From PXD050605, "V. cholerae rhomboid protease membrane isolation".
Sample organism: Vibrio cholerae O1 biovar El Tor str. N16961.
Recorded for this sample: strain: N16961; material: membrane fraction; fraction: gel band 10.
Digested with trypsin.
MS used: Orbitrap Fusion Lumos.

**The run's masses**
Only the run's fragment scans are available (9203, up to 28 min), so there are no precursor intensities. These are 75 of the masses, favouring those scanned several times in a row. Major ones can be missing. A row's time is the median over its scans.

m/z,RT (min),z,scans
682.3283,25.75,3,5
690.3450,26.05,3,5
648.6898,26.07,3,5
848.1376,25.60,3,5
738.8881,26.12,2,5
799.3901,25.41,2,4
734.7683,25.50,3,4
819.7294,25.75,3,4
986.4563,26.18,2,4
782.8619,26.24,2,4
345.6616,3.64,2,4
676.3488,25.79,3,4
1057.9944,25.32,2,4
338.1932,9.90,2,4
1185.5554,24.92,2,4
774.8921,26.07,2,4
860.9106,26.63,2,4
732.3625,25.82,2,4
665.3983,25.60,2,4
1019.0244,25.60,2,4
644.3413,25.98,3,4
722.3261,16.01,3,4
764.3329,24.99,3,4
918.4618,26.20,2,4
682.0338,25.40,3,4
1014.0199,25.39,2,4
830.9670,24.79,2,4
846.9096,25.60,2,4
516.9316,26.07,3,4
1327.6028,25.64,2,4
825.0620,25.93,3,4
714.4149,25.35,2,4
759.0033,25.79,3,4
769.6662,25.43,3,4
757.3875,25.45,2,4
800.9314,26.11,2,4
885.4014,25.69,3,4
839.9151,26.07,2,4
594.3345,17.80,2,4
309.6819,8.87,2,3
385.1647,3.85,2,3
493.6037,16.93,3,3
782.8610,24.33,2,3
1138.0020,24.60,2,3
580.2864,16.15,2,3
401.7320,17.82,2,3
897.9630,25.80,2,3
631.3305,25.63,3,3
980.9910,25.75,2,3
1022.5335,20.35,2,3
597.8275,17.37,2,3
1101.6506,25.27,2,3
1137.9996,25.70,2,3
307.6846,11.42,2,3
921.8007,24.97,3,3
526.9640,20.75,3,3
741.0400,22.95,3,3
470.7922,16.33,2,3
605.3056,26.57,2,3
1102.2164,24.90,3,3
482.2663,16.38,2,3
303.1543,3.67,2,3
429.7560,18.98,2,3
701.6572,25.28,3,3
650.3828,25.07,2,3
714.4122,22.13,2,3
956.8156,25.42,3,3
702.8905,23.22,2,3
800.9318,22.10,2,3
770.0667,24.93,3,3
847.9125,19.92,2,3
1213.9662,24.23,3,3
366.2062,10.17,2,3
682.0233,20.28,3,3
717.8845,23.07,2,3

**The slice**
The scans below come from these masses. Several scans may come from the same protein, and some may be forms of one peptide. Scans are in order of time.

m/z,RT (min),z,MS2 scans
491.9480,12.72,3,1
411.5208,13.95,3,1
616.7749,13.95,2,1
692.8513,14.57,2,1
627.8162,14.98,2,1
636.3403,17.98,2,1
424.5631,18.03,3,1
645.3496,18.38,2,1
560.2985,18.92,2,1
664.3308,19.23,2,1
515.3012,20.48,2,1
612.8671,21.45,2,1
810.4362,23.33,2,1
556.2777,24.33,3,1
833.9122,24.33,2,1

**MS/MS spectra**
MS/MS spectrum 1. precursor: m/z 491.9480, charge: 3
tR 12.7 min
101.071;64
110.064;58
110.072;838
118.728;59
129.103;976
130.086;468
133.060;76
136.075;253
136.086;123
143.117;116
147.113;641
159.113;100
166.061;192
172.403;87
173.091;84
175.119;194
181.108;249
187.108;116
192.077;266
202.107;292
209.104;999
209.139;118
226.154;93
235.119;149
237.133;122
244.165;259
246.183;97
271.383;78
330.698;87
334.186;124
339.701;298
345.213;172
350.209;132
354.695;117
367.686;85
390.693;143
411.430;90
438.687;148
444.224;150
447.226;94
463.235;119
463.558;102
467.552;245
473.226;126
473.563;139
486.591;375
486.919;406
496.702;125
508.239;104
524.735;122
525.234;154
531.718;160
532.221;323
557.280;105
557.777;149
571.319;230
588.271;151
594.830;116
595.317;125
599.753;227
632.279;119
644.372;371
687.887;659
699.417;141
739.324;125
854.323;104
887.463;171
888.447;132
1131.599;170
Matched peaks:
129.103  y1-H2O
110.072  immonium H
687.887  y13++
147.113  y1
130.086  y1-NH3
644.372  y12++
244.165  y2
571.319  y6
354.695  y7++
187.108  b2
594.830  y11++
159.113  a2
226.154  y2-H2O
101.071  immonium Q
Call: VSVNRPIHGAQAPK - 99%
Protein: Uncharacterized protein (VC_1196, Q9KSR0)

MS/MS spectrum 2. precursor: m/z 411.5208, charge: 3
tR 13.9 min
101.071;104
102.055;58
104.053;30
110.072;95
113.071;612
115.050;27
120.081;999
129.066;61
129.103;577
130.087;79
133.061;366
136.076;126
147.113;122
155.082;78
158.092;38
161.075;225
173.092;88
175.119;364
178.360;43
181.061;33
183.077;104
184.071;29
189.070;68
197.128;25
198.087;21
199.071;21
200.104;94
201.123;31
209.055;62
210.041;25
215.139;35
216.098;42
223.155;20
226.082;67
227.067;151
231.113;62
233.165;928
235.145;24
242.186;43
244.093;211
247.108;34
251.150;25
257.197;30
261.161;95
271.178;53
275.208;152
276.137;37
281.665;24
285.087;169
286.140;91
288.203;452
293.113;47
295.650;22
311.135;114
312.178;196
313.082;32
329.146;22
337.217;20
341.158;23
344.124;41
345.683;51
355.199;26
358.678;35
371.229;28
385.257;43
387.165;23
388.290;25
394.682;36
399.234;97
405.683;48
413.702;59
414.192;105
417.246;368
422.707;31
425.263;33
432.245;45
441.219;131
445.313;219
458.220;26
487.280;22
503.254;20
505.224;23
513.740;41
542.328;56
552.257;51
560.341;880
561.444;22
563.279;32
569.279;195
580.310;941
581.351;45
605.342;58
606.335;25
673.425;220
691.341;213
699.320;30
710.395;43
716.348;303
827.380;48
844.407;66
Matched peaks:
120.081  immonium F
175.119  y1
716.348  y5
161.075  a2
312.178  y2
569.279  y4
441.219  y3
311.135  int. EAQ-H2O
414.192  y6-NH3++
101.071  immonium Q
110.072  immonium H
189.070  b2
844.407  y6
413.702  y6-H2O++
102.055  immonium E
552.257  y4-NH3
827.380  y6-NH3
513.740  y8-H2O++
158.092  y1-NH3
276.137  y4-H2O++
358.678  y5++
422.707  y6++
699.320  y5-NH3
104.053  immonium M
458.220  y7++
329.146  int. EAQ
Call: GMEAQFQEHR - 99%
Protein: Elongation factor G 1 (fusA1, Q9KUZ7)

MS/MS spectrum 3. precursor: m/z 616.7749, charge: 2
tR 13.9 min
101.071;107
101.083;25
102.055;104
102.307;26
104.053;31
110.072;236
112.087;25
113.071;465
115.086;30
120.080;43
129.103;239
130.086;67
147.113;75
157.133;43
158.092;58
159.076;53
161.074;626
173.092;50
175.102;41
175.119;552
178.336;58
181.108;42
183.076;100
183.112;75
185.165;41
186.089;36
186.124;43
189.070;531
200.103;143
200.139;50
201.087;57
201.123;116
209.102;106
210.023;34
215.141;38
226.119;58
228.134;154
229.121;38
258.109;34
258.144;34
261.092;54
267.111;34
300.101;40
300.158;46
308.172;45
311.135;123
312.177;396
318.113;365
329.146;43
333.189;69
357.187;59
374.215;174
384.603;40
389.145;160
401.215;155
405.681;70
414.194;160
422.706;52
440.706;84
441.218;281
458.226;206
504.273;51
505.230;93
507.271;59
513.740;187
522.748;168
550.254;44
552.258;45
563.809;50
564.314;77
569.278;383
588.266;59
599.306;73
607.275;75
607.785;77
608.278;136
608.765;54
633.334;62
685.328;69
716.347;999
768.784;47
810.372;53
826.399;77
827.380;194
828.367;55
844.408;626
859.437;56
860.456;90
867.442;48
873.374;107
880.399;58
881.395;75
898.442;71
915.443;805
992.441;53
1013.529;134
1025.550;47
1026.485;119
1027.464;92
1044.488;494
The same neutral mass as scan 2, in a different charge state and at about the same time. The peaks in common include scan 2's y1, y2, y3, y4, y5, y6, y6++ and y7++.
Matched peaks:
716.347  y5
915.443  y7
161.074  a2
844.408  y6
175.119  y1
189.070  b2
1044.488  y8
312.177  y2
569.278  y4
318.113  b3
441.218  y3
110.072  immonium H
458.226  y7++
827.380  y6-NH3
513.740  y8-H2O++
522.748  y8++
389.145  b4
414.194  y6-NH3++
200.103  int. AQ
311.135  int. EAQ-H2O
1026.485  y8-H2O
101.071  immonium Q
102.055  immonium E
183.076  int. EA-H2O
1027.464  y8-NH3
826.399  y6-H2O
588.266  y9++
158.092  y1-NH3
201.087  int. EA
261.092  int. ME
422.706  y6++
173.092  int. EA-CO
552.258  y4-NH3
120.080  immonium F
329.146  int. EAQ
300.101  b3-H2O
267.111  int. EH
258.109  int. QE
104.053  immonium M
112.087  immonium R-NH3
Call: GMEAQFQEHR - 99%
Protein: Elongation factor G 1 (fusA1, Q9KUZ7)

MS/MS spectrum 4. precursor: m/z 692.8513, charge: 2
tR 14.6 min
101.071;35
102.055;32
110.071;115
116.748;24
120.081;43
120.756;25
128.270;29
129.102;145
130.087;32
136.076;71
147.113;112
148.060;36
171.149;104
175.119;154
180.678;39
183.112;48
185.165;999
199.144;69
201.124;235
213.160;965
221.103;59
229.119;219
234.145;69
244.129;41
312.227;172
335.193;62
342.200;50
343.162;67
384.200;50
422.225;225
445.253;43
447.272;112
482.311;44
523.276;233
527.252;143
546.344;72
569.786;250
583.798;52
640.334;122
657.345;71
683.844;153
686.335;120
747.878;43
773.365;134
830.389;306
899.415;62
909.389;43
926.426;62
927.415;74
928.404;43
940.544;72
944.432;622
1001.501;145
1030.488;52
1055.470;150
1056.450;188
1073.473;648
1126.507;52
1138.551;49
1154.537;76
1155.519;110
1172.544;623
Matched peaks:
185.165  a2
213.160  b2
1073.473  y10
1172.544  y11
944.432  y9
830.389  y8
201.124  int. VE-CO
523.276  y5
422.225  y4
229.119  int. VE
1056.450  y10-NH3
312.227  b3
683.844  parent-H2O++
1055.470  y10-H2O
129.102  y1-H2O
773.365  y7
686.335  y6
147.113  y1
1155.519  y11-NH3
171.149  int. VV-CO
1154.537  y11-H2O
136.076  immonium Y
234.145  y2
199.144  int. VV
343.162  int. VEN
335.193  y3
926.426  y9-H2O
130.087  y1-NH3
102.055  immonium E
Call: LVVENGSYTSTSK - 99%
Protein: Transcriptional regulator, LysR family (VC_1049, Q9KT56)

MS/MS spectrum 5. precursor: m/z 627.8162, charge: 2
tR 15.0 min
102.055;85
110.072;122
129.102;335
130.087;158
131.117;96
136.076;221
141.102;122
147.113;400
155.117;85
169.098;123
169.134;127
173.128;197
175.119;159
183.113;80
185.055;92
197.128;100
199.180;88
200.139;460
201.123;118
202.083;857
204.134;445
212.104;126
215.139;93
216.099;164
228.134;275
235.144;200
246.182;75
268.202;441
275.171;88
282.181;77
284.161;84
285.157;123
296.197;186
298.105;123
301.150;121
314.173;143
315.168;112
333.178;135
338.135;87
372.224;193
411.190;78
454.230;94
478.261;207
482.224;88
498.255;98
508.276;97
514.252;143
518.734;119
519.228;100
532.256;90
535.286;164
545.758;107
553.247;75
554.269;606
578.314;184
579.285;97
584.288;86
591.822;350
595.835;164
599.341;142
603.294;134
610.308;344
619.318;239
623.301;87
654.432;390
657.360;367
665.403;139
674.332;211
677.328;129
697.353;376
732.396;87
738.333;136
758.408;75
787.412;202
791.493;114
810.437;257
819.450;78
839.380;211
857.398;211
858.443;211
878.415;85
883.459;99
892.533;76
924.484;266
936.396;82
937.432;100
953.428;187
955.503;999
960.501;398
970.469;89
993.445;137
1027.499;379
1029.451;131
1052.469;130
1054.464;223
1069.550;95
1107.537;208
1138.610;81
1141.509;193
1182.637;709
Matched peaks:
200.139  a2
204.134  y2
147.113  y1
1027.499  y10
697.353  y7
129.102  y1-H2O
228.134  b2
839.380  y8-H2O
857.398  y8
130.087  y1-NH3
514.252  y10++
285.157  b3
110.072  immonium H
545.758  b11-H2O++
970.469  y9
482.224  b9-NH3++
275.171  y3
Call: NIGIC[Carbamidomethyl]AHVDAGK - 99%
Protein: Elongation factor G 1 (fusA1, Q9KUZ7)
Apparently also in the isolation window: SNVPALAAC[Carbamidomethyl]PQK, 2+, precursor 628.32. Ions: b2 202.083, b3 301.150, y3 372.224, y4 532.256, y5 603.294, y6 674.332, y7 787.412, y9 955.503

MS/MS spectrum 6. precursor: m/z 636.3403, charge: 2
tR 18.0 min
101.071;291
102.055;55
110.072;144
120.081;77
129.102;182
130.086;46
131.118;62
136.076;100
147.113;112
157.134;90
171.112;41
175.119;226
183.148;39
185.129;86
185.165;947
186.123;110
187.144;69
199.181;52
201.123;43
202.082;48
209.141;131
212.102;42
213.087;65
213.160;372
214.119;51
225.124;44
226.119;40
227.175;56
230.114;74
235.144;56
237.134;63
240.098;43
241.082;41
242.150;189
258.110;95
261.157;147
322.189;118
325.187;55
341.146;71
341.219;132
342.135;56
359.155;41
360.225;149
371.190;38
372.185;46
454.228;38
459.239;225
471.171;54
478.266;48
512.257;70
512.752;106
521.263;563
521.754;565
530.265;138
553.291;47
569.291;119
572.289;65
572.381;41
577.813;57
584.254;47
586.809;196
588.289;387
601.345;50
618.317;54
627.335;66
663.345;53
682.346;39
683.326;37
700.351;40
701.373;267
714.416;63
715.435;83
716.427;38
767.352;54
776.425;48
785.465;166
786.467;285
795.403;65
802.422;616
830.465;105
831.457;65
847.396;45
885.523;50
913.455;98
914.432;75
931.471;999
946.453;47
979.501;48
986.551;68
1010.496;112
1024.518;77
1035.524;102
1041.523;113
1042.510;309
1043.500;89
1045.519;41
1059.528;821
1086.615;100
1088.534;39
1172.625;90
Matched peaks:
931.471  y7
185.165  a2
1059.528  y8
802.422  y6
521.754  y8-NH3++
521.263  y8-H2O++
588.289  y4
213.160  b2
1042.510  y8-NH3
101.071  immonium Q
701.373  y5
175.119  y1
586.809  y9++
242.150  int. LQ
110.072  immonium H
530.265  y8++
341.219  b3
322.189  y2
1041.523  y8-H2O
913.455  y7-H2O
258.110  int. QE
120.081  immonium F
914.432  y7-NH3
230.114  int. QE-CO
341.146  int. QET-H2O
627.335  parent-H2O++
102.055  immonium E
553.291  b5-H2O
240.098  int. QE-H2O
359.155  int. QET
371.190  int. LQE
Call: VLQETIEHFR - 99%
Protein: Flagellar biosynthesis protein FlhF (VC_2068, Q9KQD2)

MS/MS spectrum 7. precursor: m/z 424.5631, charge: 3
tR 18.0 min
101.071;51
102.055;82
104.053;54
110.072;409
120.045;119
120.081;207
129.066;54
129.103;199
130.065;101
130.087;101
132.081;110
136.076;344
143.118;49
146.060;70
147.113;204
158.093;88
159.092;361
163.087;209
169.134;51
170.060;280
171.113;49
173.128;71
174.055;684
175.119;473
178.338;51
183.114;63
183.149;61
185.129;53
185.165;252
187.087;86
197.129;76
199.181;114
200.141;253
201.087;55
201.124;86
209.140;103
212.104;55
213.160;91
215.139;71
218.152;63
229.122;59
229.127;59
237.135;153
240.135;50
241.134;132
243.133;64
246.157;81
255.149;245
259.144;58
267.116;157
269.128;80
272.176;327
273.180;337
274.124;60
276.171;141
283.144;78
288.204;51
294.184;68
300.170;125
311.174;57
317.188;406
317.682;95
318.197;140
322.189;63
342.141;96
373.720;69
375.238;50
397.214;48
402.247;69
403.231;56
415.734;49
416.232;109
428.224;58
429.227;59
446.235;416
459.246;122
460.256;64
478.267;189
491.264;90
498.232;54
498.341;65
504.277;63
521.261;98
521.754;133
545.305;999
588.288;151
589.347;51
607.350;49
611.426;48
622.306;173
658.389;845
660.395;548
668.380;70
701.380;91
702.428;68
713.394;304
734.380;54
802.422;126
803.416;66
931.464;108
The same neutral mass as scan 6, in a different charge state and at about the same time. Shared peaks include that scan's b2, y1, y2, y4, y5, y6 and y7.
Matched peaks:
175.119  y1
110.072  immonium H
185.165  a2
120.081  immonium F
588.288  y4
521.754  y8-NH3++
802.422  y6
459.246  y3
931.464  y7
521.261  y8-H2O++
701.380  y5
213.160  b2
158.093  y1-NH3
102.055  immonium E
322.189  y2
101.071  immonium Q
Call: VLQETIEHFR - 99%
Protein: Flagellar biosynthesis protein FlhF (VC_2068, Q9KQD2)

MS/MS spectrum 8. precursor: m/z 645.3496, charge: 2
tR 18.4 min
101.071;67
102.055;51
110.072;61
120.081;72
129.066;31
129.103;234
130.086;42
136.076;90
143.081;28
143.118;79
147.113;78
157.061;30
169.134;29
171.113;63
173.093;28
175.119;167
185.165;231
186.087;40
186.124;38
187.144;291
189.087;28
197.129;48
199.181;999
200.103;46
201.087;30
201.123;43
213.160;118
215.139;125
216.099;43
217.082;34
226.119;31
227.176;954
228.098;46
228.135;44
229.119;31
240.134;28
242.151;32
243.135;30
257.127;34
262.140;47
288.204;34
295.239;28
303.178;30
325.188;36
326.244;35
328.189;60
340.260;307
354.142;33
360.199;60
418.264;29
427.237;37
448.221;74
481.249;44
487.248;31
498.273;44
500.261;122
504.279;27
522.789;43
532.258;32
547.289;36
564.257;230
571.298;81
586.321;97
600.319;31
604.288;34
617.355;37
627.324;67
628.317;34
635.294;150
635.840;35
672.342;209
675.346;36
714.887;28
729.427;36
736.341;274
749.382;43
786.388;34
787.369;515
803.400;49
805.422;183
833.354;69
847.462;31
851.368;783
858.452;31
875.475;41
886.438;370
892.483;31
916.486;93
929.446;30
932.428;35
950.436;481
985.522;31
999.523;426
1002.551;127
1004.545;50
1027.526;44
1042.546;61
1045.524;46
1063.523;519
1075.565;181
Matched peaks:
199.181  a2
227.176  b2
851.368  y8
1063.523  y10
787.369  y8-CH4SO
950.436  y9
999.523  y10-CH4SO
886.438  y9-CH4SO
340.260  b3
736.341  y7
185.165  int. LV-CO
564.257  y5
672.342  y7-CH4SO
175.119  y1
635.294  y6
500.261  y5-CH4SO
213.160  int. LV
571.298  y6-CH4SO
833.354  y8-H2O
101.071  immonium Q
360.199  y3
328.189  int. LVD
186.087  int. GQ
326.244  int. ILV
932.428  y9-H2O
217.082  int. DT
129.066  int. AG
303.178  y2
189.087  int. DT-CO
173.093  int. TA
Call: LILVDTAGM[Oxidation]GQR - 99%
Protein: Flagellar biosynthesis protein FlhF (VC_2068, Q9KQD2)

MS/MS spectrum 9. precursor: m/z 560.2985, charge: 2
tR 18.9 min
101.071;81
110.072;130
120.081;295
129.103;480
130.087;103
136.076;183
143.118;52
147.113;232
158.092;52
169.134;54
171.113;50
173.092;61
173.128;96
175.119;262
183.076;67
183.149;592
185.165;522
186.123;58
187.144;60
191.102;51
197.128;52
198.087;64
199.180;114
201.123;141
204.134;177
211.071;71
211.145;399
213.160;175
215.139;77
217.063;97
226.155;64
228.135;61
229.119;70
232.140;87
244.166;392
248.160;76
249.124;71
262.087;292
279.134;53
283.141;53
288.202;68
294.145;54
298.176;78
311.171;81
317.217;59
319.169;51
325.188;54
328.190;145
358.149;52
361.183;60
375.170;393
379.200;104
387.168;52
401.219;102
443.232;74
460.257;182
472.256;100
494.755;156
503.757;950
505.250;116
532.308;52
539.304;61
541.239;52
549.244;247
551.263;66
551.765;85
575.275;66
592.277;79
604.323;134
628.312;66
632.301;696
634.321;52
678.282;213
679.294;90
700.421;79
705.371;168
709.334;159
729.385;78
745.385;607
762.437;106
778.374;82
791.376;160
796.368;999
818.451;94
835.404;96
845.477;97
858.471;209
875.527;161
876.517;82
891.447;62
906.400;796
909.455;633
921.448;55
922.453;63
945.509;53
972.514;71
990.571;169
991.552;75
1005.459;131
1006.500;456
Matched peaks:
796.368  y7
503.757  y9++
909.455  y8
183.149  a2
129.103  y1-H2O
1006.500  y9
211.145  b2
147.113  y1
709.334  y6
494.755  y9-H2O++
379.200  y3
130.087  y1-NH3
298.176  int. PLS
248.160  y2
628.312  b6
891.447  y8-H2O
Call: IPLSGC[Carbamidomethyl]IMTK - 99%
Protein: Flagellar biosynthesis protein FlhF (VC_2068, Q9KQD2)

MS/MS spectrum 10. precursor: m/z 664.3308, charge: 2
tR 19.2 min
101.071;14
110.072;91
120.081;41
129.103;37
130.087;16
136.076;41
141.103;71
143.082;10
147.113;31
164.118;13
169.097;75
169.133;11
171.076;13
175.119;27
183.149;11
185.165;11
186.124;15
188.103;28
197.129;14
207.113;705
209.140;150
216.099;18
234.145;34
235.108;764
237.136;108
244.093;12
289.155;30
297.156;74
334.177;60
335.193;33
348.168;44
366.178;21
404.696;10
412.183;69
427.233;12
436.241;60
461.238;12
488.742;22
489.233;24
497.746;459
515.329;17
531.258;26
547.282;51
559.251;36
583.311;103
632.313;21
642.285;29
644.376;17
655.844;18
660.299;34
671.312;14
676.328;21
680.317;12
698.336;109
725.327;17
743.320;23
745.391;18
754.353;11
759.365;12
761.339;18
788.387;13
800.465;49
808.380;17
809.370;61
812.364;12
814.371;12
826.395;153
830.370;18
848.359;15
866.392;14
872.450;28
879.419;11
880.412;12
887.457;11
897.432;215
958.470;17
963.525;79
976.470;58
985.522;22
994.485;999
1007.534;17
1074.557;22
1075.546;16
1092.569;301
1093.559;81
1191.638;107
Matched peaks:
994.485  y9
235.108  b2
207.113  a2
497.746  y9++
897.432  y8
826.395  y7
698.336  y6
583.311  y5
1093.559  y10
169.097  int. PA
297.156  int. PAQ
141.103  int. PA-CO
412.183  int. PAQD
809.370  y7-NH3
334.177  b3
436.241  y4
976.470  y9-H2O
547.282  y10++
120.081  immonium F
129.103  y1-H2O
559.251  int. PAQDF
660.299  int. PAQDFT
234.145  y2
335.193  y3
147.113  y1
489.233  y9-NH3++
488.742  y9-H2O++
216.099  int. QD-CO
808.380  y7-H2O
130.087  y1-NH3
1075.546  y10-H2O
101.071  immonium Q
197.129  int. VP
244.093  int. QD
880.412  y8-NH3
879.419  y8-H2O
169.133  int. VP-CO
404.696  y7-H2O++
Call: SFVPAQDFTTSK - 99%
Protein: Glyoxalase (VC_A0619, Q9KLX2)
Apparently also in the isolation window: HVEYGVEILNR, 2+, precursor 664.85. Ions: y1 175.119, b2 237.136, b3 366.178, y4 515.329, y5 644.376, y7 800.465, b7 814.371, y8 963.525, y9 1092.569, y10 1191.638

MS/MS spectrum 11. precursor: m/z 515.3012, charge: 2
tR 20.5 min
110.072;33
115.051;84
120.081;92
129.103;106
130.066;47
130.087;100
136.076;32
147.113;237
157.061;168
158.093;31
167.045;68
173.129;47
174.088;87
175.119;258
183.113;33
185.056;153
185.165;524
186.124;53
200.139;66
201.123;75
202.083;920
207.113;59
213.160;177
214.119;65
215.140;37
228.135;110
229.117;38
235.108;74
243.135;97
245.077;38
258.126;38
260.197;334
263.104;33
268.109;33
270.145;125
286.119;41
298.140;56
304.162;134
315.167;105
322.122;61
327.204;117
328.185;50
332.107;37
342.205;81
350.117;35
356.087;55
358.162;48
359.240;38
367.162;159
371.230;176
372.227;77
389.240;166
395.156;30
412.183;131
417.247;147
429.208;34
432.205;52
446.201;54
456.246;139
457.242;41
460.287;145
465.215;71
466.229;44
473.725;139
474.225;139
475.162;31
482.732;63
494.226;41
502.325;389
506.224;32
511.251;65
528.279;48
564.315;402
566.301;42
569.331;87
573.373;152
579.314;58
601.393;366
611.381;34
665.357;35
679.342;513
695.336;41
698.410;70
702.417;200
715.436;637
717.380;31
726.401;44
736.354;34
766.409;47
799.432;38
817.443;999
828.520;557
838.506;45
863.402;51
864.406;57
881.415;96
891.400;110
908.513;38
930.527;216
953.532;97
Matched peaks:
202.083  b2
715.436  y6
828.520  y7
502.325  y4
601.393  y5
260.197  y2
147.113  y1
371.230  y3-H2O
389.240  y3
185.056  b2-NH3
456.246  int. NVLE
412.183  b4-NH3
327.204  int. LNV
129.103  y1-H2O
315.167  b3
130.087  y1-NH3
174.088  a2
342.205  int. VLE
698.410  y6-NH3
511.251  b5-NH3
298.140  b3-NH3
528.279  b5
429.208  b4
Call: SNLNVLEIK - 99%
Protein: Glyoxalase (VC_A0619, Q9KLX2)

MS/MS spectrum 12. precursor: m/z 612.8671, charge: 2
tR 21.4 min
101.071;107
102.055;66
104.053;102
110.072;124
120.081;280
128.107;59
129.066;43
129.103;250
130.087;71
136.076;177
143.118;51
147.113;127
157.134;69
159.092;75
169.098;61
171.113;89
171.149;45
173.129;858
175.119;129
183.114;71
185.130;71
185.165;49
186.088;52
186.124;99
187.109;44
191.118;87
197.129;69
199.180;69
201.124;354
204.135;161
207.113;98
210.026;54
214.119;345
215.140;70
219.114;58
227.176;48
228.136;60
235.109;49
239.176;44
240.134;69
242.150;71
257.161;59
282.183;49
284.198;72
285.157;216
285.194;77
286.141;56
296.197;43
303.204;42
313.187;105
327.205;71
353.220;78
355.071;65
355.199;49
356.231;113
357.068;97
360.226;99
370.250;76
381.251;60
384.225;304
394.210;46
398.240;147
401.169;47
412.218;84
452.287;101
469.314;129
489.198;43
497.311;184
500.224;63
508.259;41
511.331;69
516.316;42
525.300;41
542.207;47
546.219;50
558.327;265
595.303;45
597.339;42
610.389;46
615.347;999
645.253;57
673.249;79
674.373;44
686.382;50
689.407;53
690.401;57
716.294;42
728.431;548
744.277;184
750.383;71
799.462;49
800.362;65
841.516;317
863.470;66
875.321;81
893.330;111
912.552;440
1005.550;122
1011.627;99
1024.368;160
Matched peaks:
615.347  y7
728.431  y8
912.552  y10
214.119  b3
841.516  y9
384.225  b5
558.327  y6
129.103  y1-H2O
497.311  b6
204.135  y2
469.314  a6
147.113  y1
356.231  a5
313.187  b4
1011.627  y11
186.124  a3
360.226  y4
412.218  int. PTGVG
285.194  y3-H2O
284.198  int. VAL
327.205  int. GVVA
130.087  y1-NH3
381.251  int. LLGP
355.199  int. PTGV
610.389  b7
187.109  y2-NH3
303.204  y3
597.339  y7-H2O
Call: GGVVALLGPTGVGK - 99%
Protein: Flagellar biosynthesis protein FlhF (VC_2068, Q9KQD2)

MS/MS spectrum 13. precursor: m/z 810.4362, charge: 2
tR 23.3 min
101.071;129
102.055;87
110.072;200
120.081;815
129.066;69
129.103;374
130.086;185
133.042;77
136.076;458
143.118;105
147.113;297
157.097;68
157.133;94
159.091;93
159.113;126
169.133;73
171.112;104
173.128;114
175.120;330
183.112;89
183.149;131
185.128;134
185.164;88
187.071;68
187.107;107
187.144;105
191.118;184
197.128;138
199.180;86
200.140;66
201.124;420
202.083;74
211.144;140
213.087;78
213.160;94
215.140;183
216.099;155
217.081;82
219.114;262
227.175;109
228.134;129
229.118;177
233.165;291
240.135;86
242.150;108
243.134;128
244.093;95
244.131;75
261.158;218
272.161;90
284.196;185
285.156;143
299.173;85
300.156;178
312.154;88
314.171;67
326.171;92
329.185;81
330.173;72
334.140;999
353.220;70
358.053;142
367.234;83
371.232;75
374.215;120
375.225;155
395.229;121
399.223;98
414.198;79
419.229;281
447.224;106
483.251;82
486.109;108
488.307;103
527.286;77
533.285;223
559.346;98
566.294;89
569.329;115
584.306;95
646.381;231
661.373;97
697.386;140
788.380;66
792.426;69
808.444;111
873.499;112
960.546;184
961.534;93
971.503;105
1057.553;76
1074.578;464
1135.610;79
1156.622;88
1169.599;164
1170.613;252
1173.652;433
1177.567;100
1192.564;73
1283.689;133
Matched peaks:
334.140  b3
120.081  immonium F
1074.578  y10
1173.652  y11
129.103  y1-H2O
147.113  y1
419.229  a4
219.114  b2
646.381  y6
130.086  y1-NH3
191.118  a2
960.546  y9
300.156  int. ADI
375.225  y3
873.499  y8
447.224  b4
488.307  y4
399.223  int. ADIV
559.346  y5
272.161  int. ISA
1156.622  y11-NH3
1057.553  y10-NH3
244.131  y2-H2O
371.232  y7-H2O++
Call: FADIVNSNISALLDK - 99%
Protein: Phage shock protein A (VC_1678, Q9KRG4)

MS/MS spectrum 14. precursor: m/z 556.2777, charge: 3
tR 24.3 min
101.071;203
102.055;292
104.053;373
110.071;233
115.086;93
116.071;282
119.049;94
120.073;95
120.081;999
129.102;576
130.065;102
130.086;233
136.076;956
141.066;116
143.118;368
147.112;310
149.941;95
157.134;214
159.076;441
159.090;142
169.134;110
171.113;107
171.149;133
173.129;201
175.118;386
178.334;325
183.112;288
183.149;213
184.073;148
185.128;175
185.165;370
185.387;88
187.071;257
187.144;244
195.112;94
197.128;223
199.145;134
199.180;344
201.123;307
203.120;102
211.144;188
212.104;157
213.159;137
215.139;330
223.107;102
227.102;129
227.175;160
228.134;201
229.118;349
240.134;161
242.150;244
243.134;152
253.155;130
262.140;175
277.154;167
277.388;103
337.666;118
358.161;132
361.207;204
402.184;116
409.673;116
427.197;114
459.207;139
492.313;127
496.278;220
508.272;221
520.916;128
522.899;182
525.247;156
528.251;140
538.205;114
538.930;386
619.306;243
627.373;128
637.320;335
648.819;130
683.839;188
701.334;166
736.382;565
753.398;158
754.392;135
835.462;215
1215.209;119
Matched peaks:
120.081  immonium F
129.102  y1-H2O
736.382  y6
104.053  immonium M
637.320  y5
147.112  y1
102.055  immonium E
242.150  b2
619.306  y5-H2O
130.086  y1-NH3
508.272  y4
835.462  y7
361.207  y3
101.071  immonium Q
262.140  y2
701.334  b6
402.184  b3
Call: LQC[Carbamidomethyl]AVEMVVEFVDK - 99%
Protein: ATP synthase subunit a (atpB, Q9KNG9)

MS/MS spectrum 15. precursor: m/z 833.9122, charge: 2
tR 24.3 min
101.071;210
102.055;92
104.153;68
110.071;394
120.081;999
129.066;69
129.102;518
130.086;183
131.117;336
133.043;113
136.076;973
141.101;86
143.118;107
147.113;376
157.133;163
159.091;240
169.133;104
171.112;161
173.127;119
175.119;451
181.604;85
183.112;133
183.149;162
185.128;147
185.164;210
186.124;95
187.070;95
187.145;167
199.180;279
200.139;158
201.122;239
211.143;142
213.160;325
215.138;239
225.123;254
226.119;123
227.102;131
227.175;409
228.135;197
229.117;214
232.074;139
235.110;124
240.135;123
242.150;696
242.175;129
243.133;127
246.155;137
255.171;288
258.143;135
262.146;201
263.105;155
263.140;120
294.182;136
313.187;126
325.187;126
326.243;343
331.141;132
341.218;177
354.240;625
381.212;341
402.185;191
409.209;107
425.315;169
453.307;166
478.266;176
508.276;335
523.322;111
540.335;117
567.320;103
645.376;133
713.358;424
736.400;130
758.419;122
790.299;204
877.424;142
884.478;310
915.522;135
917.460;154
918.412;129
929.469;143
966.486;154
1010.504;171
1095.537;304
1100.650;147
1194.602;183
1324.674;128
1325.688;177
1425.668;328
The same neutral mass as scan 14, in a different charge state and at about the same time. Recurring here: that scan's b2, b3, y1, y4 and y6.
Matched peaks:
120.081  immonium F
242.150  b2
129.102  y1-H2O
147.113  y1
508.276  y4
1425.668  y12
1095.537  y9
225.123  b2-NH3
101.071  immonium Q
402.185  b3
1194.602  y10
130.086  y1-NH3
966.486  y8
331.141  int. C[Carbamidomethyl]AV
736.400  y6
133.043  immonium C(cam)
102.055  immonium E
Call: LQC[Carbamidomethyl]AVEMVVEFVDK - 98%
Protein: ATP synthase subunit a (atpB, Q9KNG9)

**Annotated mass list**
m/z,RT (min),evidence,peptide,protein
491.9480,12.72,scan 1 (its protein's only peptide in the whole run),VSVNRPIHGAQAPK,Uncharacterized protein (Q9KSR0) (rests on one peptide)
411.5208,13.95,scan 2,GMEAQFQEHR,fusA1
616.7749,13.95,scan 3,GMEAQFQEHR,fusA1
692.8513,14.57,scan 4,LVVENGSYTSTSK,"Transcriptional regulator, LysR family (Q9KT56)"
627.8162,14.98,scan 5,NIGIC[Carbamidomethyl]AHVDAGK,fusA1
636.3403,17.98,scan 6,VLQETIEHFR,Flagellar biosynthesis protein FlhF (Q9KQD2)
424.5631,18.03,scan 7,VLQETIEHFR,Flagellar biosynthesis protein FlhF (Q9KQD2)
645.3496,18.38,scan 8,LILVDTAGM[Oxidation]GQR,Flagellar biosynthesis protein FlhF (Q9KQD2)
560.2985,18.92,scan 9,IPLSGC[Carbamidomethyl]IMTK,Flagellar biosynthesis protein FlhF (Q9KQD2)
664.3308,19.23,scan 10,SFVPAQDFTTSK,Glyoxalase (Q9KLX2)
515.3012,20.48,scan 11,SNLNVLEIK,Glyoxalase (Q9KLX2)
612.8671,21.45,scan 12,GGVVALLGPTGVGK,Flagellar biosynthesis protein FlhF (Q9KQD2)
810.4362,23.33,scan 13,FADIVNSNISALLDK,Phage shock protein A (Q9KRG4)
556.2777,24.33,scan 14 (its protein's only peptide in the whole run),LQC[Carbamidomethyl]AVEMVVEFVDK,atpB (rests on one peptide)
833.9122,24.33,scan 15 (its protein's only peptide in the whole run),LQC[Carbamidomethyl]AVEMVVEFVDK,atpB (rests on one peptide)

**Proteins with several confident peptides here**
- Scans 2, 3 and 5: 2 peptides of Elongation factor G 1 (fusA1, Q9KUZ7). These scans cover residues 12-23 and 74-83 of its 698 residues.
- Scans 6, 7, 8, 9 and 12: 4 peptides of Flagellar biosynthesis protein FlhF (VC_2068, Q9KQD2). These scans cover residues 282-295, 363-374, 407-416 and 418-427 of its 495 residues.
- Scans 10 and 11: 2 peptides of Glyoxalase (VC_A0619, Q9KLX2). These scans cover residues 2-22 of its 122 residues.